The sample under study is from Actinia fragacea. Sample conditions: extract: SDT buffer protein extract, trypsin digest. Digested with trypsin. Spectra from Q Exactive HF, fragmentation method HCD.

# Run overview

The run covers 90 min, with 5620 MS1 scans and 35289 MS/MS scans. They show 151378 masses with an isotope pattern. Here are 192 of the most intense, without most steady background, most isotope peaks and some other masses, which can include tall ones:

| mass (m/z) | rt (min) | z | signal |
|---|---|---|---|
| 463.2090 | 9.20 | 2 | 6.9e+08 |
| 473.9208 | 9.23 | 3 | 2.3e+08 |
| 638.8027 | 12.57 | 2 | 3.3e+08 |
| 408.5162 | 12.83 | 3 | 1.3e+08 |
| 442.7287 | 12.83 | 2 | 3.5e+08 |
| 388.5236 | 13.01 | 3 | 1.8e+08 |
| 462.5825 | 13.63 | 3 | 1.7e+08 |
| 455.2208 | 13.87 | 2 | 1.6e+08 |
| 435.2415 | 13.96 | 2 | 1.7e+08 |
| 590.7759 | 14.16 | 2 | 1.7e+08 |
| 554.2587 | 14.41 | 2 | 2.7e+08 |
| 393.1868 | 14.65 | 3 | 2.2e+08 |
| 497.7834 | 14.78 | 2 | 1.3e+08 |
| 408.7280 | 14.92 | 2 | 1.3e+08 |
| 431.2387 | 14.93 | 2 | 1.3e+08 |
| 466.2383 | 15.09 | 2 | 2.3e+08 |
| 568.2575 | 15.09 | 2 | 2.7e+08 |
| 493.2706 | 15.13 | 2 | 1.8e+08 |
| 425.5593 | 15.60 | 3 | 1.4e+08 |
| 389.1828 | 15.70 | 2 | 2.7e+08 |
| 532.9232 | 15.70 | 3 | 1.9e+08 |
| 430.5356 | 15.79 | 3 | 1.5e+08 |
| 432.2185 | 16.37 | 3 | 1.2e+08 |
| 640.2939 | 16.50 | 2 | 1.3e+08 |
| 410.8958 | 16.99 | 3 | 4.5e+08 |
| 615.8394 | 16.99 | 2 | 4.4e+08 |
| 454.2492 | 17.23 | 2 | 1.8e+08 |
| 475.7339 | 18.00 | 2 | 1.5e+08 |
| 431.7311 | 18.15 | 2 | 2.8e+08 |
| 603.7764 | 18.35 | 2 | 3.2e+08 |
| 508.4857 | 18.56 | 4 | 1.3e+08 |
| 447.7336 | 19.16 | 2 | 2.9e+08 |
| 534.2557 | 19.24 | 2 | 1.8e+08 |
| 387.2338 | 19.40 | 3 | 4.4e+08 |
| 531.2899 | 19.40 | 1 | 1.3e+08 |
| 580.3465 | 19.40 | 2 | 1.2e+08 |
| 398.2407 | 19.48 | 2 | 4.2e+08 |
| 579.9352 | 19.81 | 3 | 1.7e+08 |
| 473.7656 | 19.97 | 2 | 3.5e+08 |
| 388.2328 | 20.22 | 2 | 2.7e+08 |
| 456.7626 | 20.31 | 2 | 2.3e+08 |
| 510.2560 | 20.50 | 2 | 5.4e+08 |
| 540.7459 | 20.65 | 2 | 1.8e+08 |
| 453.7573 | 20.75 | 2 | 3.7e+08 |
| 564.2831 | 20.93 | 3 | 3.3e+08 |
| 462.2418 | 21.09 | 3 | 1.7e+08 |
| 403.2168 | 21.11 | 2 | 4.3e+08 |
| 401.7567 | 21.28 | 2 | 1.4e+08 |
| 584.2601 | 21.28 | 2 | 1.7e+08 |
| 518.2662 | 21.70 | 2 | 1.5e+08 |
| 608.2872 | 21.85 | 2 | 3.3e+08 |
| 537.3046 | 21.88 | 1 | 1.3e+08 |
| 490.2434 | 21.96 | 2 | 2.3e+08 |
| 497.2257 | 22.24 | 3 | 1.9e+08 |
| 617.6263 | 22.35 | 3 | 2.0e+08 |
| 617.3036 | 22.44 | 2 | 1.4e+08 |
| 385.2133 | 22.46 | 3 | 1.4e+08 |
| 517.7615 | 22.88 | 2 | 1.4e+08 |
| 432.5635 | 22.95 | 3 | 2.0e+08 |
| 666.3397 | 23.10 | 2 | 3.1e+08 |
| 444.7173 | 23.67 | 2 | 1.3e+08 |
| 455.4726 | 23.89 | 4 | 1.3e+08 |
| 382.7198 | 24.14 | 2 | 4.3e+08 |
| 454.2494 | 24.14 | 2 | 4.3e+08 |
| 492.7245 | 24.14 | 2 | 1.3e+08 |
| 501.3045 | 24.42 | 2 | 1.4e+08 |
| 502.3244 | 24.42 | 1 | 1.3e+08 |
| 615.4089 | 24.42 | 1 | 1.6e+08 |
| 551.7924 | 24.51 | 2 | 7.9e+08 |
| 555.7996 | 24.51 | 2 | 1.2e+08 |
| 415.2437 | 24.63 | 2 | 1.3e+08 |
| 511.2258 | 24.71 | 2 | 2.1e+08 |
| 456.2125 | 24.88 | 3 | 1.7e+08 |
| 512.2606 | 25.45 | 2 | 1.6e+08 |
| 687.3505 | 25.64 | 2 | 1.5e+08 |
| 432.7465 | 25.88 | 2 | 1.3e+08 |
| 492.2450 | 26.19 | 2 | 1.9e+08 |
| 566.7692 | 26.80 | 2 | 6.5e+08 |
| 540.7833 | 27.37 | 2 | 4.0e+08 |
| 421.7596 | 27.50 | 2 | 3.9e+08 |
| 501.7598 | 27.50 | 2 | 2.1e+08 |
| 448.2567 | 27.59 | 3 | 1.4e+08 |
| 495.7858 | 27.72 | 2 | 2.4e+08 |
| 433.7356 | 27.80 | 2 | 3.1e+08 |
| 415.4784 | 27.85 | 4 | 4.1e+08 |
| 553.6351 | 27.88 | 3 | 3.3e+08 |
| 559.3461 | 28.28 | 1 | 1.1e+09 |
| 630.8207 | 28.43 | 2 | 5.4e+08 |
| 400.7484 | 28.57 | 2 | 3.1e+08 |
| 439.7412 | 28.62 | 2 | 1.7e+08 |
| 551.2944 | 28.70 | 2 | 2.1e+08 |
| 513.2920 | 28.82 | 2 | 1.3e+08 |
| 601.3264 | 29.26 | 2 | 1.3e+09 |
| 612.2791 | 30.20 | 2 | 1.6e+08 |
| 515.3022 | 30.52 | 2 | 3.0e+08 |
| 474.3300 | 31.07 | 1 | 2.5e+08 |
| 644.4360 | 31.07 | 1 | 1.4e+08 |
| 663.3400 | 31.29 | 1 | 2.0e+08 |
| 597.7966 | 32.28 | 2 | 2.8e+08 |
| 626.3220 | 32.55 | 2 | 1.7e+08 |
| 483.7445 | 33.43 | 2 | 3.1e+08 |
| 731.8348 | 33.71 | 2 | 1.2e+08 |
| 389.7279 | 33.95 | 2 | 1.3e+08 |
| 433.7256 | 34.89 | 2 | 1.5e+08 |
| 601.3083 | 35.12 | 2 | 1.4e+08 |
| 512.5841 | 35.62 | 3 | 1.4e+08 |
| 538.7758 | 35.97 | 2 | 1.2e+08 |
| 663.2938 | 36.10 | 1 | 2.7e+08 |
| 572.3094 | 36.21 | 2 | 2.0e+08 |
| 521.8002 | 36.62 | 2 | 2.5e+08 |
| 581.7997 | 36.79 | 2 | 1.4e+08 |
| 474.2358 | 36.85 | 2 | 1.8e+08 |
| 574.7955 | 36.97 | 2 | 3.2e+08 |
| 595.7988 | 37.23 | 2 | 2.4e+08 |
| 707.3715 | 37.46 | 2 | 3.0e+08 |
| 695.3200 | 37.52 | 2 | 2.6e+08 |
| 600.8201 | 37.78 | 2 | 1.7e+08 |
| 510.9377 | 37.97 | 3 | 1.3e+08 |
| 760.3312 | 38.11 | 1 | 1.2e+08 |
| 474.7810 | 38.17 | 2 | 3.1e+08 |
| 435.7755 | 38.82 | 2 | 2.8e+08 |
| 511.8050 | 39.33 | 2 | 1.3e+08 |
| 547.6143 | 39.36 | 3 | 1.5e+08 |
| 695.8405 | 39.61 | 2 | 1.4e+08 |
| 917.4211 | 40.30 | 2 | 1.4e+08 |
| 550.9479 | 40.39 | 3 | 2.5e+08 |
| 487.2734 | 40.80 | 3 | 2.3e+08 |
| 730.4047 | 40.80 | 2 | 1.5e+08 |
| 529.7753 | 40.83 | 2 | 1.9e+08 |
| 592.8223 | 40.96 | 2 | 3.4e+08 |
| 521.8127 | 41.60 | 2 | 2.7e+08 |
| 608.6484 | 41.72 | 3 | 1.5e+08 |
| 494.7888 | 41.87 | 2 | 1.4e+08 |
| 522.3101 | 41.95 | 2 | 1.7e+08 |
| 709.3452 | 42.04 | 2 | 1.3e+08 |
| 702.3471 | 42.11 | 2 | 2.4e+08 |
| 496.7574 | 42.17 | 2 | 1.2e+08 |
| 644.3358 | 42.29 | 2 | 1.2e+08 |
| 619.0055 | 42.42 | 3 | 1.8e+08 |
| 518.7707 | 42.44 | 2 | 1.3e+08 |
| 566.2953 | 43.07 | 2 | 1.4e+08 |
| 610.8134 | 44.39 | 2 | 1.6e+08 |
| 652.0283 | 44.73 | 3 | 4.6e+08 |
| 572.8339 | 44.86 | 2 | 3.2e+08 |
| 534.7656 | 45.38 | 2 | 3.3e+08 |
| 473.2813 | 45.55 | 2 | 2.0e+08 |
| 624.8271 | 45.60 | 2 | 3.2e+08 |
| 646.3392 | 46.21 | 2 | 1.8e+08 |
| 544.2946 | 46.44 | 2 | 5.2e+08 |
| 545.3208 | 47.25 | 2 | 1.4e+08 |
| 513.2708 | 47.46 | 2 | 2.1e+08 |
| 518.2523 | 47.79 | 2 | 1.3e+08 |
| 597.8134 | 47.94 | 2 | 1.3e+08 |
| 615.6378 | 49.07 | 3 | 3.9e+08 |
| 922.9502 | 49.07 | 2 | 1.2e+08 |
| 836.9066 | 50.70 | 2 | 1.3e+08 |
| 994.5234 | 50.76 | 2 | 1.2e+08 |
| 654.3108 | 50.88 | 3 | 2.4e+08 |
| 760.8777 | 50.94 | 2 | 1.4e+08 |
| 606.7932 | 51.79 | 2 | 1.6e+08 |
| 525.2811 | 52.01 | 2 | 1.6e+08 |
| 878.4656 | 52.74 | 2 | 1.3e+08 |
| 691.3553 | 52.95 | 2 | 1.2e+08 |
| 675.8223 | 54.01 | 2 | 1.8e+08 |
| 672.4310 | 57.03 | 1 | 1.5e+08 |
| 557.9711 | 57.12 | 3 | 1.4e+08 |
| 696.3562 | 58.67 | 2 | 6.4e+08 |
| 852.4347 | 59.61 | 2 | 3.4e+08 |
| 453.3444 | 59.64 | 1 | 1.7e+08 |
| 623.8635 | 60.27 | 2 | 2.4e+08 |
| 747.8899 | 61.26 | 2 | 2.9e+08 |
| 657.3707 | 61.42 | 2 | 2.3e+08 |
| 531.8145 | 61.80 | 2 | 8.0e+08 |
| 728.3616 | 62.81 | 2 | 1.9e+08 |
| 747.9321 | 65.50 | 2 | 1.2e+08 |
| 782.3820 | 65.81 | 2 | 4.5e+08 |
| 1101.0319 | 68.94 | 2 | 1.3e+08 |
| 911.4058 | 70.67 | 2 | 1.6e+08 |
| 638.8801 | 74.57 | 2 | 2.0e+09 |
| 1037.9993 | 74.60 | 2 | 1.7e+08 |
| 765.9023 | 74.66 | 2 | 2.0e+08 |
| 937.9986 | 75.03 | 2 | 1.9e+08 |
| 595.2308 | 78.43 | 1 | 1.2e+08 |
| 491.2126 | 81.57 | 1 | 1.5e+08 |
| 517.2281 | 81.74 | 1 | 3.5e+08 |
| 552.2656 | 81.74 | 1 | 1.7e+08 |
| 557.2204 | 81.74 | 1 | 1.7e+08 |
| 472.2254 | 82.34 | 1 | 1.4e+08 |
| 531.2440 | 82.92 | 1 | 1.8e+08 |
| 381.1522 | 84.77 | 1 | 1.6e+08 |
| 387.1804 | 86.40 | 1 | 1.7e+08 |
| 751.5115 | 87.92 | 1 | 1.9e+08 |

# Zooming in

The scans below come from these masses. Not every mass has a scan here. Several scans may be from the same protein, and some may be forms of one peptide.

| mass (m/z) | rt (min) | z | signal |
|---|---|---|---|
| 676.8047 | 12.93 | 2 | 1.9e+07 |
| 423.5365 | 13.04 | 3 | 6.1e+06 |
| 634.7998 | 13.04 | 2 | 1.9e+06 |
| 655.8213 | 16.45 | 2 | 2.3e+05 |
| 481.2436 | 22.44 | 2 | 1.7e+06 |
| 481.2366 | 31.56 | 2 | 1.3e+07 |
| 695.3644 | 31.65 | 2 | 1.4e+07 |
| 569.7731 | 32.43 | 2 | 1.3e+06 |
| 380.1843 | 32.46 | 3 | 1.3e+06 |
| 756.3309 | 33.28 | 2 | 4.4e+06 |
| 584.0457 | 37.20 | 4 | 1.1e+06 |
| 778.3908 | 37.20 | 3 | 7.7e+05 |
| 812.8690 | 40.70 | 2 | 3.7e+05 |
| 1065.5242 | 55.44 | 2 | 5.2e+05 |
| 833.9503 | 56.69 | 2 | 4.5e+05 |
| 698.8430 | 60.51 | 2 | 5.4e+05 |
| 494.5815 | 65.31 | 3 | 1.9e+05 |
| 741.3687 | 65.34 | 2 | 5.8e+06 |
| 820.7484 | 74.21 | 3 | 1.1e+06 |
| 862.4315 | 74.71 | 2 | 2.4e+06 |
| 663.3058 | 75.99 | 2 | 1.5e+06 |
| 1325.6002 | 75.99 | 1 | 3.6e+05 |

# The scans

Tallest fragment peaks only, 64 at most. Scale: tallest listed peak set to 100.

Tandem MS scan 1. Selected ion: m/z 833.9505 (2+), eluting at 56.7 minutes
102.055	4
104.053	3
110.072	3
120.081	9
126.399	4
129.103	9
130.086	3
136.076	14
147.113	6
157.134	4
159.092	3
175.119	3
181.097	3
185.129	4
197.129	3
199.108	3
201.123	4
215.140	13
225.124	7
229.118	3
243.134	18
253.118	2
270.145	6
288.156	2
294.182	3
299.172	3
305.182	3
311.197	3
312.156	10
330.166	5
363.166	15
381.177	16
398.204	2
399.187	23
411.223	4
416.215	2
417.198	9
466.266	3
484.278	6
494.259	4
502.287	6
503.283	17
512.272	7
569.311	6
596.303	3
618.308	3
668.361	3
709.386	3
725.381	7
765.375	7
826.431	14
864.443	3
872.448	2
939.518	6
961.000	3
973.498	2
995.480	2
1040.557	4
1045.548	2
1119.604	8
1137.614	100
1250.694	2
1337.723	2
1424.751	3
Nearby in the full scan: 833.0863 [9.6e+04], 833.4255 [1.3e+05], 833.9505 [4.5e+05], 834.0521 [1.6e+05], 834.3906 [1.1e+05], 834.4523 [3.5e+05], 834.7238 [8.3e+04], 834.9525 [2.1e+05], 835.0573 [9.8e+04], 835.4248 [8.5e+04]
Labelled peaks: 147.113 (y1) | 411.223 (y3) | 668.361 (y6) | 725.381 (y7) | 826.431 (y8) | 939.518 (y9) | 1040.557 (y10) | 1137.614 (y11) | 569.311 (y11^2) | 1250.694 (y12) | 1337.723 (y13) | 1424.751 (y14) | 243.134 (b2) | 330.166 (b3) | 417.198 (b4) | 129.103 (y1-18) | 130.086 (y1-17) | 1119.604 (y11-18) | 225.124 (b2-18) | 312.156 (b3-18) | 399.187 (b4-18) | 512.272 (b5-18) | 102.055 (a1) | 215.140 (a2) | 181.097 (internal-PT-18) | 199.108 (internal-PT) | 201.123 (internal-LS) | 270.145 (internal-LSS-18) | 288.156 (internal-LSS) | 136.076 (immonium Y)
Candidate: ELSSIPTITGGSLYTK, secure
From: acylaminoacyl-peptidase (LOC116301430, A0A6P8IIH6, Actinia tenebrosa)

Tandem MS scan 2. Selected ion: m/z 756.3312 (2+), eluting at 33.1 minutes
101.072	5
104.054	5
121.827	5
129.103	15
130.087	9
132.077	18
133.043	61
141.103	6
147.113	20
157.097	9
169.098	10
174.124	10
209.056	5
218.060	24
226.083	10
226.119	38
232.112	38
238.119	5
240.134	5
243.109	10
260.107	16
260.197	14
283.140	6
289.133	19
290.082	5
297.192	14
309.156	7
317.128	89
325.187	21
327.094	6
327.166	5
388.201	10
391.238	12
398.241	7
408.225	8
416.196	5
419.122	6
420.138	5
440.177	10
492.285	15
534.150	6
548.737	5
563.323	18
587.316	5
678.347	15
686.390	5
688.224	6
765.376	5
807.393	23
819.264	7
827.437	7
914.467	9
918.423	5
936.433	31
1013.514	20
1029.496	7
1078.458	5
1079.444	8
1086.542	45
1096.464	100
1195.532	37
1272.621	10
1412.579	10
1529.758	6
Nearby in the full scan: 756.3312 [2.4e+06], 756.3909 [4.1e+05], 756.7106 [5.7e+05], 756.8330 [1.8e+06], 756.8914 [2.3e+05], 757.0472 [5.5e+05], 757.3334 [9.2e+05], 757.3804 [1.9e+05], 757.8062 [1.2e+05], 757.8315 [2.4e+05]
Labelled peaks: 147.113 (y1) | 260.197 (y2) | 391.238 (y3) | 492.285 (y4) | 563.323 (y5) | 678.347 (y6) | 807.393 (y7) | 936.433 (y8) | 1096.464 (y9) | 548.737 (y9^2) | 1195.532 (y10) | 1412.579 (y12) | 157.097 (b2) | 317.128 (b3) | 416.196 (b4) | 130.087 (y1-17) | 918.423 (y8-18) | 1078.458 (y9-18) | 1079.444 (y9-17) | 129.103 (a2) | 289.133 (a3) | 388.201 (a4) | 218.060 (internal-GC[Carbamidomethyl]) | 232.112 (internal-C[Carbamidomethyl]V-28) | 260.107 (internal-C[Carbamidomethyl]V) | 290.082 (internal-C[Carbamidomethyl]E) | 419.122 (internal-C[Carbamidomethyl]EE) | 420.138 (internal-C[Carbamidomethyl]VC[Carbamidomethyl]) | 534.150 (internal-C[Carbamidomethyl]EED) | 104.054 (immonium M) | 133.043 (immonium C(cam))
Candidate: VGC[Carbamidomethyl]VC[Carbamidomethyl]EEDATMIK, secure
From: Cytochrome c oxidase subunit 5B, mitochondrial-like (LOC116293576, A0A6P8HW62, Actinia tenebrosa)

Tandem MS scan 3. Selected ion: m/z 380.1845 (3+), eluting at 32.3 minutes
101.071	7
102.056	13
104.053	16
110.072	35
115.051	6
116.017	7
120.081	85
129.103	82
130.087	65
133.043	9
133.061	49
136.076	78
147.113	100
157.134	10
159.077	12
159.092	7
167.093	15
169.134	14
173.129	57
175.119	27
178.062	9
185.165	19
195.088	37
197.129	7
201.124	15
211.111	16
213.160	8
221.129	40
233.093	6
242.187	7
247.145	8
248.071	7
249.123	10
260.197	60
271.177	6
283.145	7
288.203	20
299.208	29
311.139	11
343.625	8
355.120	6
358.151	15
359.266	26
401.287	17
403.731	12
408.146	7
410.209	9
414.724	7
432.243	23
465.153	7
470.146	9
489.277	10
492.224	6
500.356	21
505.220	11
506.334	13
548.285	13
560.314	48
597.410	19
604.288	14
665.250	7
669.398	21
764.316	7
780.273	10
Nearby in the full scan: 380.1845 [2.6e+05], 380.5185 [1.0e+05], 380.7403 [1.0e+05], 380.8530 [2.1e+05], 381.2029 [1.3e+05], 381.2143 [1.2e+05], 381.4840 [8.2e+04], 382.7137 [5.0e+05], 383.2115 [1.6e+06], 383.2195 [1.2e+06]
Labelled peaks: 147.113 (y1) | 260.197 (y2) | 359.266 (y3) | 506.334 (y4) | 669.398 (y5) | 403.731 (y6^2) | 432.243 (y7^2) | 470.146 (b4) | 780.273 (b6) | 129.103 (y1-18) | 130.087 (y1-17) | 242.187 (y2-18) | 248.071 (a2) | 355.120 (internal-C[Carbamidomethyl]GH) | 358.151 (internal-GHY) | 410.209 (internal-YFV) | 505.220 (internal-GHYF) | 110.072 (immonium H) | 120.081 (immonium F) | 133.043 (immonium C(cam)) | 136.076 (immonium Y)
Candidate: DC[Carbamidomethyl]GHYFVIK, secure
From: Cytochrome c oxidase subunit 5B, mitochondrial-like (LOC116293576, A0A6P8HW62, Actinia tenebrosa)

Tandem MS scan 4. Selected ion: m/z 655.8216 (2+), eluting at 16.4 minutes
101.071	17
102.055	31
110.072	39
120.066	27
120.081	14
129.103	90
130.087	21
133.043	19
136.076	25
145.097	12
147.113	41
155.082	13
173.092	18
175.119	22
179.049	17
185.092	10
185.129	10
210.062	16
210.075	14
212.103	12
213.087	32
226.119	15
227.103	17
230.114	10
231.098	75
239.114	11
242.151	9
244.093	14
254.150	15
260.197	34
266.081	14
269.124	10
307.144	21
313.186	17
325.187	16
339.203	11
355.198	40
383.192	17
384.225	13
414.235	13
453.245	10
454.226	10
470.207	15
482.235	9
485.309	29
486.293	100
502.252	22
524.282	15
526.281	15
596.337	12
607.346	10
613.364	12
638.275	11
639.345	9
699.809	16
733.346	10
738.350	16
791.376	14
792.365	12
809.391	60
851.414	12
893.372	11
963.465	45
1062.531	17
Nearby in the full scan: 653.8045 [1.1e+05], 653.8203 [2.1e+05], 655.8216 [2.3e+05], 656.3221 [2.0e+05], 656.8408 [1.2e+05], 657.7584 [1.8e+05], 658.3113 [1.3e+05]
Labelled peaks: 120.066 (y1) | 502.252 (y5) | 173.092 (b2) | 738.350 (b7) | 809.391 (b8) | 963.465 (b10) | 482.235 (b10^2) | 1062.531 (b11) | 102.055 (y1-18) | 231.098 (y2-18) | 155.082 (b2-18) | 269.124 (b3-18) | 791.376 (b8-18) | 792.365 (b8-17) | 145.097 (a2) | 226.119 (internal-APG) | 254.150 (internal-PGV) | 325.187 (internal-APGV) | 383.192 (internal-PGVE) | 110.072 (immonium H)
Candidate: ATNTVHNAPGVET, secure
From: Group XV phospholipase A2-like (LOC116306941, A0A6P8J4M4, Actinia tenebrosa)

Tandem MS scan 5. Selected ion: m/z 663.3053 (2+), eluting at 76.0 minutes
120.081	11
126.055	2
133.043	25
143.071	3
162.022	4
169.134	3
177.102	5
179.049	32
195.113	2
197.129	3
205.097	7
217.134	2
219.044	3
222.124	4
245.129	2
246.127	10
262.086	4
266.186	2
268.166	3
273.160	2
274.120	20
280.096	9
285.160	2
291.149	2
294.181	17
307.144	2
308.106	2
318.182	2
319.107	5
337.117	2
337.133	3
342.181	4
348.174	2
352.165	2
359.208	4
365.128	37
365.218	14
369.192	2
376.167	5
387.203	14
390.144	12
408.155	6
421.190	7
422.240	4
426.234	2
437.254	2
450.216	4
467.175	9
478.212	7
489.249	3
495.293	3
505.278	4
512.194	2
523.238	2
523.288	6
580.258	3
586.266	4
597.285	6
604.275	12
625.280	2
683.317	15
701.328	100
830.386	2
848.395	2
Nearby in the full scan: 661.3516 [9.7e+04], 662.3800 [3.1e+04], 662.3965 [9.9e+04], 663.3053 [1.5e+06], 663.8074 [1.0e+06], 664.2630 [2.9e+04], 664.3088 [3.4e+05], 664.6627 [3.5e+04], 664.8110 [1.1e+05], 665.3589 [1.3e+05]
Labelled peaks: 179.049 (y1) | 280.096 (y2) | 337.117 (y3) | 408.155 (y4) | 604.275 (y6) | 701.328 (y7) | 848.395 (y8) | 205.097 (b2) | 365.128 (b3) | 478.212 (b4) | 625.280 (b5) | 262.086 (y2-18) | 319.107 (y3-18) | 390.144 (y4-18) | 586.266 (y6-18) | 683.317 (y7-18) | 830.386 (y8-18) | 177.102 (a2) | 337.133 (a3) | 450.216 (a4) | 597.285 (a5) | 169.134 (internal-PV-28) | 195.113 (internal-PP) | 197.129 (internal-PV) | 217.134 (internal-FP-28) | 245.129 (internal-FP) | 246.127 (internal-C[Carbamidomethyl]L-28) | 268.166 (internal-PVA) | 274.120 (internal-C[Carbamidomethyl]L) | 294.181 (internal-PPV) | 308.106 (internal-FC[Carbamidomethyl]) | 342.181 (internal-FPP) | 365.218 (internal-PPVA) | 421.190 (internal-FC[Carbamidomethyl]L) | 422.240 (internal-PPVAG) | 426.234 (internal-PVAGT) | 523.288 (internal-PPVAGT) | 120.081 (immonium F) | 133.043 (immonium C(cam))
Candidate: GFC[Carbamidomethyl]LFPPVAGTC[Carbamidomethyl], secure
From: KappaPI-actitoxin-Avd3e-like (LOC116295041, A0A6P8HTQ4, Actinia tenebrosa)

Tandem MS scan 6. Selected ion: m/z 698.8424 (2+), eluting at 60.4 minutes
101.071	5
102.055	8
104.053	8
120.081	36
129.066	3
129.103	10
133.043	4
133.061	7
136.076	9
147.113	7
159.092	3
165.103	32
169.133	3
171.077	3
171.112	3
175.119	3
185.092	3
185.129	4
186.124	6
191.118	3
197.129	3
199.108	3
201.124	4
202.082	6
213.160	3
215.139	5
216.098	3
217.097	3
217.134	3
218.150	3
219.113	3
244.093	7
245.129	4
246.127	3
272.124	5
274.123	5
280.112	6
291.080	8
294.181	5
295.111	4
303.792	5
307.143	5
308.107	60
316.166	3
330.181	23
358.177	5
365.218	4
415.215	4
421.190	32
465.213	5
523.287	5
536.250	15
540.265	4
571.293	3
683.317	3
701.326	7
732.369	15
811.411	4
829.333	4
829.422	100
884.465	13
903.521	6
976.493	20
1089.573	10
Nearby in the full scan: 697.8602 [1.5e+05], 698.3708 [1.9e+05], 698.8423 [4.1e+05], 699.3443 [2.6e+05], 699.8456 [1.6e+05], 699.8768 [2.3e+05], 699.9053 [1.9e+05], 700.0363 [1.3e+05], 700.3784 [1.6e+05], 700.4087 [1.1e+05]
Labelled peaks: 147.113 (y1) | 307.143 (y2) | 465.213 (y4) | 536.250 (y5) | 732.369 (y7) | 829.422 (y8) | 415.215 (y8^2) | 976.493 (y9) | 1089.573 (y10) | 308.107 (b2) | 421.190 (b3) | 129.103 (y1-18) | 358.177 (y7-17^2) | 811.411 (y8-18) | 280.112 (a2) | 101.071 (internal-AG-28) | 129.066 (internal-AG) | 169.133 (internal-PV-28) | 171.112 (internal-VA) | 197.129 (internal-PV) | 217.134 (internal-FP-28) | 245.129 (internal-FP) | 246.127 (internal-C[Carbamidomethyl]L-28) | 274.123 (internal-C[Carbamidomethyl]L) | 294.181 (internal-PPV) | 365.218 (internal-PPVA) | 523.287 (internal-PPVAGT) | 120.081 (immonium F) | 133.043 (immonium C(cam))
Candidate: FC[Carbamidomethyl]LFPPVAGTC[Carbamidomethyl]K, secure
From: KappaPI-actitoxin-Avd3e-like (LOC116295041, A0A6P8HTQ4, Actinia tenebrosa)

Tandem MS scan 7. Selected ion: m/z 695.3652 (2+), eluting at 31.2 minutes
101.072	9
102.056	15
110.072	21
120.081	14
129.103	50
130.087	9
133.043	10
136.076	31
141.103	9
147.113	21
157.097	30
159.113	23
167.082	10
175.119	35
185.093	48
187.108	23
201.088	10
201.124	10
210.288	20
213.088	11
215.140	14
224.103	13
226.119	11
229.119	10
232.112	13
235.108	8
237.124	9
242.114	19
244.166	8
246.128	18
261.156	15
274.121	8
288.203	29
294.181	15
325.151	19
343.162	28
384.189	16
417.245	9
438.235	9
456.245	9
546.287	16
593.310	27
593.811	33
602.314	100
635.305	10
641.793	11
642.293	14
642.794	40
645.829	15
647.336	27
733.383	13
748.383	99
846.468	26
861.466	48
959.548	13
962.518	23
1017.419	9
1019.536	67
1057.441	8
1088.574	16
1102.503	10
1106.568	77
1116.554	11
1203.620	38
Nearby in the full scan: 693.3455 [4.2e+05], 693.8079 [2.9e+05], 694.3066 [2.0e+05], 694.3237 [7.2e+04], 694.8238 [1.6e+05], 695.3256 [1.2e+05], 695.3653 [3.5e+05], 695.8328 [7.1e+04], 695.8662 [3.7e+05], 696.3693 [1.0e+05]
Labelled peaks: 175.119 (y1) | 733.383 (y6) | 846.468 (y7) | 959.548 (y8) | 1088.574 (y9) | 213.088 (b2-18) | 102.056 (a1)
Candidate: ETAEILEEATKR, probable
From: Uncharacterized protein LOC116301102 (LOC116301102, A0A6P8IGU6, Actinia tenebrosa)

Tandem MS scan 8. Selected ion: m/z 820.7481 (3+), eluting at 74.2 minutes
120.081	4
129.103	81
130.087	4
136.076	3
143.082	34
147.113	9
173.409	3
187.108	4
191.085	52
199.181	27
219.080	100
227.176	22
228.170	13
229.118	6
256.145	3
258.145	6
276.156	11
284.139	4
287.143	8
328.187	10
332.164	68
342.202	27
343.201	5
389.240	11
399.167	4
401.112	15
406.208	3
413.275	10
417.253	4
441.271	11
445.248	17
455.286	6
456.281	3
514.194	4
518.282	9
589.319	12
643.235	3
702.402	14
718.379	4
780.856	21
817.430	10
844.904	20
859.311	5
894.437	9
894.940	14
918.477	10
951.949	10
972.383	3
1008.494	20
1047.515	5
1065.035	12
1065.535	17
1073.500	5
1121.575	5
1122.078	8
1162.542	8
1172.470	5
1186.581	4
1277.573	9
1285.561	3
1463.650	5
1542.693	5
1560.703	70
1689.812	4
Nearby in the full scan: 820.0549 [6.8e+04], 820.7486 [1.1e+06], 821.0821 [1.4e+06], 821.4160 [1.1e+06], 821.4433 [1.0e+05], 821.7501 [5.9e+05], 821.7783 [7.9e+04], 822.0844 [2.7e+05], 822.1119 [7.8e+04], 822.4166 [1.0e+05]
Labelled peaks: 147.113 (y1) | 276.156 (y2) | 389.240 (y3) | 518.282 (y4) | 589.319 (y5) | 702.402 (y6) | 817.430 (y7) | 918.477 (y8) | 1047.515 (y9) | 1162.542 (y10) | 1277.573 (y11) | 1463.650 (y12) | 1560.703 (y13) | 780.856 (y13^2) | 844.904 (y14^2) | 894.437 (y15^2) | 951.949 (y16^2) | 1008.494 (y17^2) | 1065.035 (y18^2) | 1121.575 (y19^2) | 219.080 (b2) | 332.164 (b3) | 445.248 (b4) | 129.103 (y1-18) | 130.087 (y1-17) | 258.145 (y2-18) | 1542.693 (y13-18) | 191.085 (a2) | 417.253 (a4) | 199.181 (internal-II-28) | 227.176 (internal-II) | 228.170 (internal-VK) | 229.118 (internal-LD) | 256.145 (internal-PW-28) | 284.139 (internal-PW) | 328.187 (internal-LDV) | 342.202 (internal-ILD) | 399.167 (internal-PWD) | 441.271 (internal-ILDV) | 455.286 (internal-IILD) | 456.281 (internal-LDVK) | 514.194 (internal-PWDD) | 643.235 (internal-PWDDE) | 894.940 (y15^2 isotope) | 1065.535 (y18^2 isotope) | 1122.078 (y19^2 isotope)
Candidate: SMIILDVKPWDDETDLAEIEK, secure
From: Elongation factor 1-beta (LOC116294457, A0A6P8HZ19, Actinia tenebrosa)

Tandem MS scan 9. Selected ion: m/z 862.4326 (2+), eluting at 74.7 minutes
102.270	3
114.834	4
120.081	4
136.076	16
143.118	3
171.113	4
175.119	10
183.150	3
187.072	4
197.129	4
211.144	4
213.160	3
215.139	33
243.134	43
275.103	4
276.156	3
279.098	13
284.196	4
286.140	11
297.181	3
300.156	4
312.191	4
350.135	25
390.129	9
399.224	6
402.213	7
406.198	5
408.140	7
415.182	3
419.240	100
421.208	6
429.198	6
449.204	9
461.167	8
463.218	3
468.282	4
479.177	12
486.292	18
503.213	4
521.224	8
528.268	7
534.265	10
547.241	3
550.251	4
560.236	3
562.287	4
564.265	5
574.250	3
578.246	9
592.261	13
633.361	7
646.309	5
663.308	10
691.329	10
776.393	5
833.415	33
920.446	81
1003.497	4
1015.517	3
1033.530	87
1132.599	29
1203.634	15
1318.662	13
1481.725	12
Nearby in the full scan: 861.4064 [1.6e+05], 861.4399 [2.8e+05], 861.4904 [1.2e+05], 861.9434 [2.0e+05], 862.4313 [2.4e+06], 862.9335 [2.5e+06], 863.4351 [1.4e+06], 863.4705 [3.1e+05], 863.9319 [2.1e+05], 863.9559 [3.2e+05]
Labelled peaks: 175.119 (y1) | 419.240 (y3) | 534.265 (y4) | 663.308 (y5) | 776.393 (y6) | 833.415 (y7) | 920.446 (y8) | 1033.530 (y9) | 1132.599 (y10) | 1203.634 (y11) | 1318.662 (y12) | 1481.725 (y13) | 243.134 (b2) | 406.198 (b3) | 521.224 (b4) | 592.261 (b5) | 691.329 (b6) | 402.213 (y3-17) | 1015.517 (y9-18) | 503.213 (b4-18) | 574.250 (b5-18) | 215.139 (a2) | 564.265 (a5) | 143.118 (internal-AV-28) | 171.113 (internal-AV) | 187.072 (internal-DA) | 213.160 (internal-VI) | 279.098 (internal-YD) | 284.196 (internal-AVI) | 286.140 (internal-DAV) | 300.156 (internal-GIE) | 350.135 (internal-YDA) | 390.129 (internal-EYD-18) | 399.224 (internal-DAVI) | 408.140 (internal-EYD) | 415.182 (internal-GIED) | 449.204 (internal-YDAV) | 479.177 (internal-EYDA) | 120.081 (immonium F) | 136.076 (immonium Y)
Candidate: LEYDAVISGIEDPFR, secure
From: Cytochrome c oxidase subunit 5B, mitochondrial-like (LOC116293576, A0A6P8HW62, Actinia tenebrosa)

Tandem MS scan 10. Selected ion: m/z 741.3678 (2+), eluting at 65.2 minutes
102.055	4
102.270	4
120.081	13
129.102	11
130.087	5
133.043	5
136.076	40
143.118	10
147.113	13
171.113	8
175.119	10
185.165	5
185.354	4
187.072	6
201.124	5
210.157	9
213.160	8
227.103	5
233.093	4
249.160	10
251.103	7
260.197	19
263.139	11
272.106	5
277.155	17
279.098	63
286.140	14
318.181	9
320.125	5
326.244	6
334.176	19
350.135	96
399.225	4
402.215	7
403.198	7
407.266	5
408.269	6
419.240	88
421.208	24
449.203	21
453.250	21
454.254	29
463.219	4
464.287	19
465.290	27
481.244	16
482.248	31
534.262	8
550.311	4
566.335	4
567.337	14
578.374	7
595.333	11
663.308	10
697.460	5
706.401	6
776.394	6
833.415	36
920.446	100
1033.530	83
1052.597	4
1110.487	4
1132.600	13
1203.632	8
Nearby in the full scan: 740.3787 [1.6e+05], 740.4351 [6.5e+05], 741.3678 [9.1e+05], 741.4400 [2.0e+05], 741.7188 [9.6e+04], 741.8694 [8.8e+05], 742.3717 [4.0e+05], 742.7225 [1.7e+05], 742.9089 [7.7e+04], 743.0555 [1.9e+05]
Compared with scan 9, this peptide measures about 242.13 Da lighter. Shared peaks include that scan's y4, y5, y6, y7, y8, y9, y10 and y11. Moved by the same mass: that scan's b4 to 279.098 (b2 here), b5 to 350.135 (b3 here), b6 to 449.203 (b4 here).
Labelled peaks: 175.119 (y1) | 419.240 (y3) | 534.262 (y4) | 663.308 (y5) | 776.394 (y6) | 833.415 (y7) | 920.446 (y8) | 1033.530 (y9) | 1132.600 (y10) | 1203.632 (y11) | 279.098 (b2) | 350.135 (b3) | 449.203 (b4) | 402.215 (y3-17) | 251.103 (a2) | 421.208 (a4) | 143.118 (internal-AV-28) | 171.113 (internal-AV) | 185.165 (internal-VI-28) | 187.072 (internal-DA) | 201.124 (internal-IS) | 213.160 (internal-VI) | 286.140 (internal-DAV) | 399.225 (internal-DAVI) | 102.055 (immonium E) | 120.081 (immonium F) | 136.076 (immonium Y)
Candidate: YDAVISGIEDPFR, secure
From: Cytochrome c oxidase subunit 5B, mitochondrial-like (LOC116293576, A0A6P8HW62, Actinia tenebrosa)

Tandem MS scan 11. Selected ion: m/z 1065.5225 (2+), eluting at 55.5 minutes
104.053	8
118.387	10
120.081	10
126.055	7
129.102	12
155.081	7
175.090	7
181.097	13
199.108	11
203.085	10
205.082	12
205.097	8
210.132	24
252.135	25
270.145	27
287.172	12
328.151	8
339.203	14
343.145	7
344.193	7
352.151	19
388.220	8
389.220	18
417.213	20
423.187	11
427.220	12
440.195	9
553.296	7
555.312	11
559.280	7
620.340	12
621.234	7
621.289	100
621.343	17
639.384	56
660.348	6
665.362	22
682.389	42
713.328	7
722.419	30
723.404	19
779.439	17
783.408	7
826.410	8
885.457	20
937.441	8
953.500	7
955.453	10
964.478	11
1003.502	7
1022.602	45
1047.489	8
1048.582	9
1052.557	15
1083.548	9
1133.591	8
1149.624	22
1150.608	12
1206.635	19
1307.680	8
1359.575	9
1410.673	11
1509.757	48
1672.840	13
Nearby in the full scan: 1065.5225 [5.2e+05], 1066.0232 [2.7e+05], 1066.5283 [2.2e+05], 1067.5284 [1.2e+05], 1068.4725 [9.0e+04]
Labelled peaks: 205.082 (y2) | 352.151 (y3) | 423.187 (y4) | 621.289 (y6) | 1047.489 (y10) | 1672.840 (y16) | 885.457 (y17^2) | 964.478 (y19^2) | 203.085 (b2) | 713.328 (b8) | 826.410 (b9) | 955.453 (b10) | 1083.548 (b11) | 1410.673 (b14) | 1509.757 (b15) | 343.145 (b4-18) | 440.195 (b5-18) | 937.441 (b10-18) | 175.090 (a2) | 252.135 (internal-GPP) | 270.145 (internal-PTA) | 328.151 (internal-PTE) | 417.213 (internal-PTAF) | 427.220 (internal-PTEV) | 104.053 (immonium M) | 120.081 (immonium F)
Candidate: MATGPPGTLEKPTEVPTAFGE, secure
From: Cytochrome c oxidase subunit 5B, mitochondrial-like (LOC116293576, A0A6P8HW62, Actinia tenebrosa)

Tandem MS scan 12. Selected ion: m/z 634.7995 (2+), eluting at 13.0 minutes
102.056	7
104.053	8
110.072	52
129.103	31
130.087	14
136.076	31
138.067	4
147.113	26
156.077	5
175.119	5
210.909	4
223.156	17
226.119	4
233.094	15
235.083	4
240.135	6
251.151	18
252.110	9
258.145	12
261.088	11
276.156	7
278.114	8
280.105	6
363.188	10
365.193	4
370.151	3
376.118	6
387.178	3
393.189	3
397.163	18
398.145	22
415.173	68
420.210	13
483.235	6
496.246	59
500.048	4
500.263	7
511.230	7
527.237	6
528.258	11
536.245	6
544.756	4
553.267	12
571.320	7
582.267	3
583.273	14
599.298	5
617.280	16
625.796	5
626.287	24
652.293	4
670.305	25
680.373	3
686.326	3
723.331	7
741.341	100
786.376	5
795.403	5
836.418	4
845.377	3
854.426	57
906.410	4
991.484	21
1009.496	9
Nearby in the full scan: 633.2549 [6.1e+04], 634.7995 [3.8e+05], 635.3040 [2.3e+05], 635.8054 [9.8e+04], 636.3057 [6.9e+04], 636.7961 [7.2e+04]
Labelled peaks: 147.113 (y1) | 276.156 (y2) | 363.188 (y3) | 420.210 (y4) | 583.273 (y5) | 670.305 (y6) | 741.341 (y7) | 854.426 (y8) | 991.484 (y9) | 496.246 (y9^2) | 553.267 (y10^2) | 278.114 (b2) | 415.173 (b3) | 528.258 (b4) | 599.298 (b5) | 686.326 (b6) | 906.410 (b8) | 129.103 (y1-18) | 130.087 (y1-17) | 258.145 (y2-18) | 652.293 (y6-18) | 723.331 (y7-18) | 836.418 (y8-18) | 544.756 (y10-17^2) | 261.088 (b2-17) | 397.163 (b3-18) | 398.145 (b3-17) | 511.230 (b4-17) | 582.267 (b5-17) | 387.178 (a3) | 500.263 (a4) | 625.796 (parent-18^2) | 626.287 (parent-17^2) | 223.156 (internal-HI-28) | 251.151 (internal-HI) | 252.110 (internal-NH) | 365.193 (internal-NHI) | 102.056 (immonium E) | 110.072 (immonium H) | 136.076 (immonium Y)
Candidate: YNHIASYGSEK, secure
From: Elongation factor 1-beta (LOC116294457, A0A6P8HZ19, Actinia tenebrosa)

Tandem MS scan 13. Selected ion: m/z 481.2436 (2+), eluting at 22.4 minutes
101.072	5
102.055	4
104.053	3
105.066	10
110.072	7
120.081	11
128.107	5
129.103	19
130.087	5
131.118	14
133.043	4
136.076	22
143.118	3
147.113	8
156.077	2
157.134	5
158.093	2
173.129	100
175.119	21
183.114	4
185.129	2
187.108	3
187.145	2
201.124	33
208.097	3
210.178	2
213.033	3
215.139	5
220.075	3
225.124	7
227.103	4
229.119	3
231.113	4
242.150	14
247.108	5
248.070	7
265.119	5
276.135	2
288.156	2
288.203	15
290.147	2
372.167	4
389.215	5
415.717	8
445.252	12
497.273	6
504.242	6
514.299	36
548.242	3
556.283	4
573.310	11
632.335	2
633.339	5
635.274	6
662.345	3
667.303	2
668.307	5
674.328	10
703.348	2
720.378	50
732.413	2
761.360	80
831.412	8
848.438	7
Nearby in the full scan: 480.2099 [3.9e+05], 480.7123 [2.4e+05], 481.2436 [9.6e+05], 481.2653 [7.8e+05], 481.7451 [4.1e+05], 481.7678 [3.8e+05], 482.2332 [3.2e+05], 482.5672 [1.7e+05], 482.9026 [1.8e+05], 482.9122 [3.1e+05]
Labelled peaks: 175.119 (y1) | 288.203 (y2) | 514.299 (y4) | 674.328 (y5) | 761.360 (y6) | 201.124 (b2) | 288.156 (b3) | 158.093 (y1-17) | 497.273 (y4-17) | 183.114 (b2-18) | 173.129 (a2) | 220.075 (internal-SC[Carbamidomethyl]-28) | 227.103 (internal-PE) | 248.070 (internal-SC[Carbamidomethyl]) | 102.055 (immonium E) | 133.043 (immonium C(cam))
Candidate: SISC[Carbamidomethyl]PEIR, probable
From: Uncharacterized protein LOC116299310 (LOC116299310, A0A6P8I742, Actinia tenebrosa)

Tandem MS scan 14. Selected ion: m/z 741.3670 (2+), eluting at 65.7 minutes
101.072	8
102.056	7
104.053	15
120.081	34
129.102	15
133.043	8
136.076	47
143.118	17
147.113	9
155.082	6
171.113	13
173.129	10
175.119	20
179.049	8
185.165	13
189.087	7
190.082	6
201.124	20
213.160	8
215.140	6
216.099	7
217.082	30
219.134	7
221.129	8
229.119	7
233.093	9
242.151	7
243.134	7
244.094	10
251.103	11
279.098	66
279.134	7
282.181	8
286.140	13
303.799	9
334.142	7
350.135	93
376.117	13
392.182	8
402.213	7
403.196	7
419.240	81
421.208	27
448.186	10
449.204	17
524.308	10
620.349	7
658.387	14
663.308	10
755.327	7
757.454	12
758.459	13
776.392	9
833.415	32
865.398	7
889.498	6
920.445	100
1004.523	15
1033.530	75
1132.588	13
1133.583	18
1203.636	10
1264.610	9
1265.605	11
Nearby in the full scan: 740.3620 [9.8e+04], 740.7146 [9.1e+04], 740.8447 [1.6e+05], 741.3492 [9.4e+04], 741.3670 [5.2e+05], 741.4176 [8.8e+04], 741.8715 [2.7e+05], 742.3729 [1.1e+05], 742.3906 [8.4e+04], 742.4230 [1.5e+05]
The same precursor as scan 10. Shared peaks include scan 10's y3, y5, y6, y7, y8, y9, y10 and y11.
Labelled peaks: 175.119 (y1) | 419.240 (y3) | 663.308 (y5) | 776.392 (y6) | 833.415 (y7) | 920.445 (y8) | 1033.530 (y9) | 1132.588 (y10) | 1203.636 (y11) | 279.098 (b2) | 350.135 (b3) | 449.204 (b4) | 402.213 (y3-17) | 251.103 (a2) | 421.208 (a4) | 143.118 (internal-AV-28) | 171.113 (internal-AV) | 173.129 (internal-IS-28) | 185.165 (internal-VI-28) | 201.124 (internal-IS) | 213.160 (internal-VI) | 215.140 (internal-IE-28) | 243.134 (internal-IE) | 286.140 (internal-DAV) | 102.056 (immonium E) | 120.081 (immonium F) | 136.076 (immonium Y)
Candidate: YDAVISGIEDPFR, secure
From: Cytochrome c oxidase subunit 5B, mitochondrial-like (LOC116293576, A0A6P8HW62, Actinia tenebrosa)

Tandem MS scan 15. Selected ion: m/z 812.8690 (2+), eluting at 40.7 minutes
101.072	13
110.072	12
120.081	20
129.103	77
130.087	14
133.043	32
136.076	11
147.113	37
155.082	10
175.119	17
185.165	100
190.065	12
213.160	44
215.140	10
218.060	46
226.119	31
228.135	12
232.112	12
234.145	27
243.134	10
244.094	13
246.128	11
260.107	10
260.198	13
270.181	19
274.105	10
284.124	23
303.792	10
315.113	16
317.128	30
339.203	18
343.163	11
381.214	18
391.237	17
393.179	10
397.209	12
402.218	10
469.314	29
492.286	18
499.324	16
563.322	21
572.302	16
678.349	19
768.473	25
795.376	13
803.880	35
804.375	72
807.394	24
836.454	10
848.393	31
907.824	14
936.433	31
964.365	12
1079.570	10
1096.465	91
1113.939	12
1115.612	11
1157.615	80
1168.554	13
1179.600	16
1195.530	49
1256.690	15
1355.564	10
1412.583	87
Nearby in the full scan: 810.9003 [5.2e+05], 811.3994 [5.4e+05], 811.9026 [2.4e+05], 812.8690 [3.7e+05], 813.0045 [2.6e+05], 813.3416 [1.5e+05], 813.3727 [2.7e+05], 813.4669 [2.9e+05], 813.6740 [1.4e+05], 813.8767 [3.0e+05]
Against scan 2, the neutral mass is about 113.08 Da heavier. Recurring here: that scan's y4, y5, y6, y7, y8, y9, y10 and y12. Moved by the same mass: scan 2's b2 to 270.181 (b3 here).
Labelled peaks: 147.113 (y1) | 260.198 (y2) | 391.237 (y3) | 492.286 (y4) | 563.322 (y5) | 678.349 (y6) | 807.394 (y7) | 936.433 (y8) | 1096.465 (y9) | 1195.530 (y10) | 1355.564 (y11) | 1412.583 (y12) | 213.160 (b2) | 270.181 (b3) | 129.103 (y1-18) | 130.087 (y1-17) | 185.165 (a2) | 190.065 (internal-GC[Carbamidomethyl]-28) | 218.060 (internal-GC[Carbamidomethyl]) | 232.112 (internal-C[Carbamidomethyl]V-28) | 260.107 (internal-C[Carbamidomethyl]V) | 317.128 (internal-VGC[Carbamidomethyl]) | 133.043 (immonium C(cam))
Candidate: IVGC[Carbamidomethyl]VC[Carbamidomethyl]EEDATMIK, probable
From: Cytochrome c oxidase subunit 5B, mitochondrial-like (LOC116293576, A0A6P8HW62, Actinia tenebrosa)

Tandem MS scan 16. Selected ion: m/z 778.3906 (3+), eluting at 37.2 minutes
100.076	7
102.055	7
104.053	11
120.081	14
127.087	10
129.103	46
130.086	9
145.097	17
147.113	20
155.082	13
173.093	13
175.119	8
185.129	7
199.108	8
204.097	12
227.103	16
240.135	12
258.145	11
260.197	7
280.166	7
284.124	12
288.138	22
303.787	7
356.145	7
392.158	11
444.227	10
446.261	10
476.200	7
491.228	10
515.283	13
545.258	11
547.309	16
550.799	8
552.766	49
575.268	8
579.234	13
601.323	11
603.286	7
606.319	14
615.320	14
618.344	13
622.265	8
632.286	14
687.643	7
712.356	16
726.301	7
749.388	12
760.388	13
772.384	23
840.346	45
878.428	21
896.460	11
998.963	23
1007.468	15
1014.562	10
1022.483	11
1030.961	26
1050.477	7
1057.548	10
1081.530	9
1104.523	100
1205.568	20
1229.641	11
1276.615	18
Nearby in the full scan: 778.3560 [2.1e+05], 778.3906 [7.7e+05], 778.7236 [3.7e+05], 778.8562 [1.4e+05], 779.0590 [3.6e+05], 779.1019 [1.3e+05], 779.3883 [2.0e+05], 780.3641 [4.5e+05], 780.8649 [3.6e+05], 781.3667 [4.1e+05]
Labelled peaks: 147.113 (y1) | 446.261 (y4) | 547.309 (y5) | 618.344 (y6) | 749.388 (y7) | 878.428 (y8) | 1007.468 (y9) | 1104.523 (y10) | 552.766 (y10^2) | 1205.568 (y11) | 603.286 (y11^2) | 1276.615 (y12) | 173.093 (b2) | 545.258 (b5) | 632.286 (b6) | 760.388 (b7) | 1057.548 (b10) | 1229.641 (b12) | 615.320 (b12^2) | 129.103 (y1-18) | 130.086 (y1-17) | 258.145 (y2-18) | 601.323 (y6-17) | 155.082 (b2-18) | 284.124 (b3-18) | 606.319 (b12-18^2) | 145.097 (a2) | 772.384 (parent-18^3) | 185.129 (internal-IA) | 199.108 (internal-TP) | 227.103 (internal-PE) | 356.145 (internal-PEE) | 102.055 (immonium E) | 104.053 (immonium M)
Candidate: ATEKDSKPSIATPEEMATGLEK, secure
From: Cytochrome c oxidase subunit 5B, mitochondrial-like (LOC116293576, A0A6P8HW62, Actinia tenebrosa)

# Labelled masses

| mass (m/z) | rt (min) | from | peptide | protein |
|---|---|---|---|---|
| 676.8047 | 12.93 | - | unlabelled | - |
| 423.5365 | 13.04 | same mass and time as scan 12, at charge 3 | YNHIASYGSEK | Elongation factor 1-beta (A0A6P8HZ19) |
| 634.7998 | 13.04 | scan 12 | YNHIASYGSEK | Elongation factor 1-beta (A0A6P8HZ19) |
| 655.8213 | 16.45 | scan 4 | ATNTVHNAPGVET | Group XV phospholipase A2-like (A0A6P8J4M4) |
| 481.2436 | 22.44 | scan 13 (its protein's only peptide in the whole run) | SISC[Carbamidomethyl]PEIR | Uncharacterized protein LOC116299310 (A0A6P8I742) (rests on one peptide) |
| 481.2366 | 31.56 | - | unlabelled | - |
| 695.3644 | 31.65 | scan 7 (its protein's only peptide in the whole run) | ETAEILEEATKR | Uncharacterized protein LOC116301102 (A0A6P8IGU6) (rests on one peptide) |
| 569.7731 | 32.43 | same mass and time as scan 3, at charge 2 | DC[Carbamidomethyl]GHYFVIK | Cytochrome c oxidase subunit 5B, mitochondrial-like (A0A6P8HW62) |
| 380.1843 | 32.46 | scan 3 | DC[Carbamidomethyl]GHYFVIK | Cytochrome c oxidase subunit 5B, mitochondrial-like (A0A6P8HW62) |
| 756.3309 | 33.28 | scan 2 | VGC[Carbamidomethyl]VC[Carbamidomethyl]EEDATMIK | Cytochrome c oxidase subunit 5B, mitochondrial-like (A0A6P8HW62) |
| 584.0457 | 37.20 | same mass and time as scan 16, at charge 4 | ATEKDSKPSIATPEEMATGLEK | Cytochrome c oxidase subunit 5B, mitochondrial-like (A0A6P8HW62) |
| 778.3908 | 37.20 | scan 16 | ATEKDSKPSIATPEEMATGLEK | Cytochrome c oxidase subunit 5B, mitochondrial-like (A0A6P8HW62) |
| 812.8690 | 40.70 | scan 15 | IVGC[Carbamidomethyl]VC[Carbamidomethyl]EEDATMIK | Cytochrome c oxidase subunit 5B, mitochondrial-like (A0A6P8HW62) |
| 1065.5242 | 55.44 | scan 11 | MATGPPGTLEKPTEVPTAFGE | Cytochrome c oxidase subunit 5B, mitochondrial-like (A0A6P8HW62) |
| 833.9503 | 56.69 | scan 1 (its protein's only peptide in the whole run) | ELSSIPTITGGSLYTK | acylaminoacyl-peptidase (A0A6P8IIH6) (rests on one peptide) |
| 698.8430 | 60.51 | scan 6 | FC[Carbamidomethyl]LFPPVAGTC[Carbamidomethyl]K | KappaPI-actitoxin-Avd3e-like (A0A6P8HTQ4) |
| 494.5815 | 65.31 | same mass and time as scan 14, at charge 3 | YDAVISGIEDPFR | Cytochrome c oxidase subunit 5B, mitochondrial-like (A0A6P8HW62) |
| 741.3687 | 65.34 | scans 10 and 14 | YDAVISGIEDPFR | Cytochrome c oxidase subunit 5B, mitochondrial-like (A0A6P8HW62) |
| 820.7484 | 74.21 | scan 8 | SMIILDVKPWDDETDLAEIEK | Elongation factor 1-beta (A0A6P8HZ19) |
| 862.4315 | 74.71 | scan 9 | LEYDAVISGIEDPFR | Cytochrome c oxidase subunit 5B, mitochondrial-like (A0A6P8HW62) |
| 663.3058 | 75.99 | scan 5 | GFC[Carbamidomethyl]LFPPVAGTC[Carbamidomethyl] | KappaPI-actitoxin-Avd3e-like (A0A6P8HTQ4) |
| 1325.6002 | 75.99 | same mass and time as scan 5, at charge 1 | GFC[Carbamidomethyl]LFPPVAGTC[Carbamidomethyl] | KappaPI-actitoxin-Avd3e-like (A0A6P8HTQ4) |

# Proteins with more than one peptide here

- Scans 2, 3, 9, 10, 11, 14, 15 and 16: 7 peptides of Cytochrome c oxidase subunit 5B, mitochondrial-like (LOC116293576, A0A6P8HW62, Actinia tenebrosa). These scans cover residues 35-71, 74-94, 96-109 and 122-130 of its 139 residues.
- Scans 5 and 6: 2 peptides of KappaPI-actitoxin-Avd3e-like (LOC116295041, A0A6P8HTQ4, Actinia tenebrosa). These scans cover residues 79-91 of its 136 residues.
- Scans 8 and 12: 2 peptides of Elongation factor 1-beta (LOC116294457, A0A6P8HZ19, Actinia tenebrosa). These scans cover residues 56-66 and 141-161 of its 226 residues.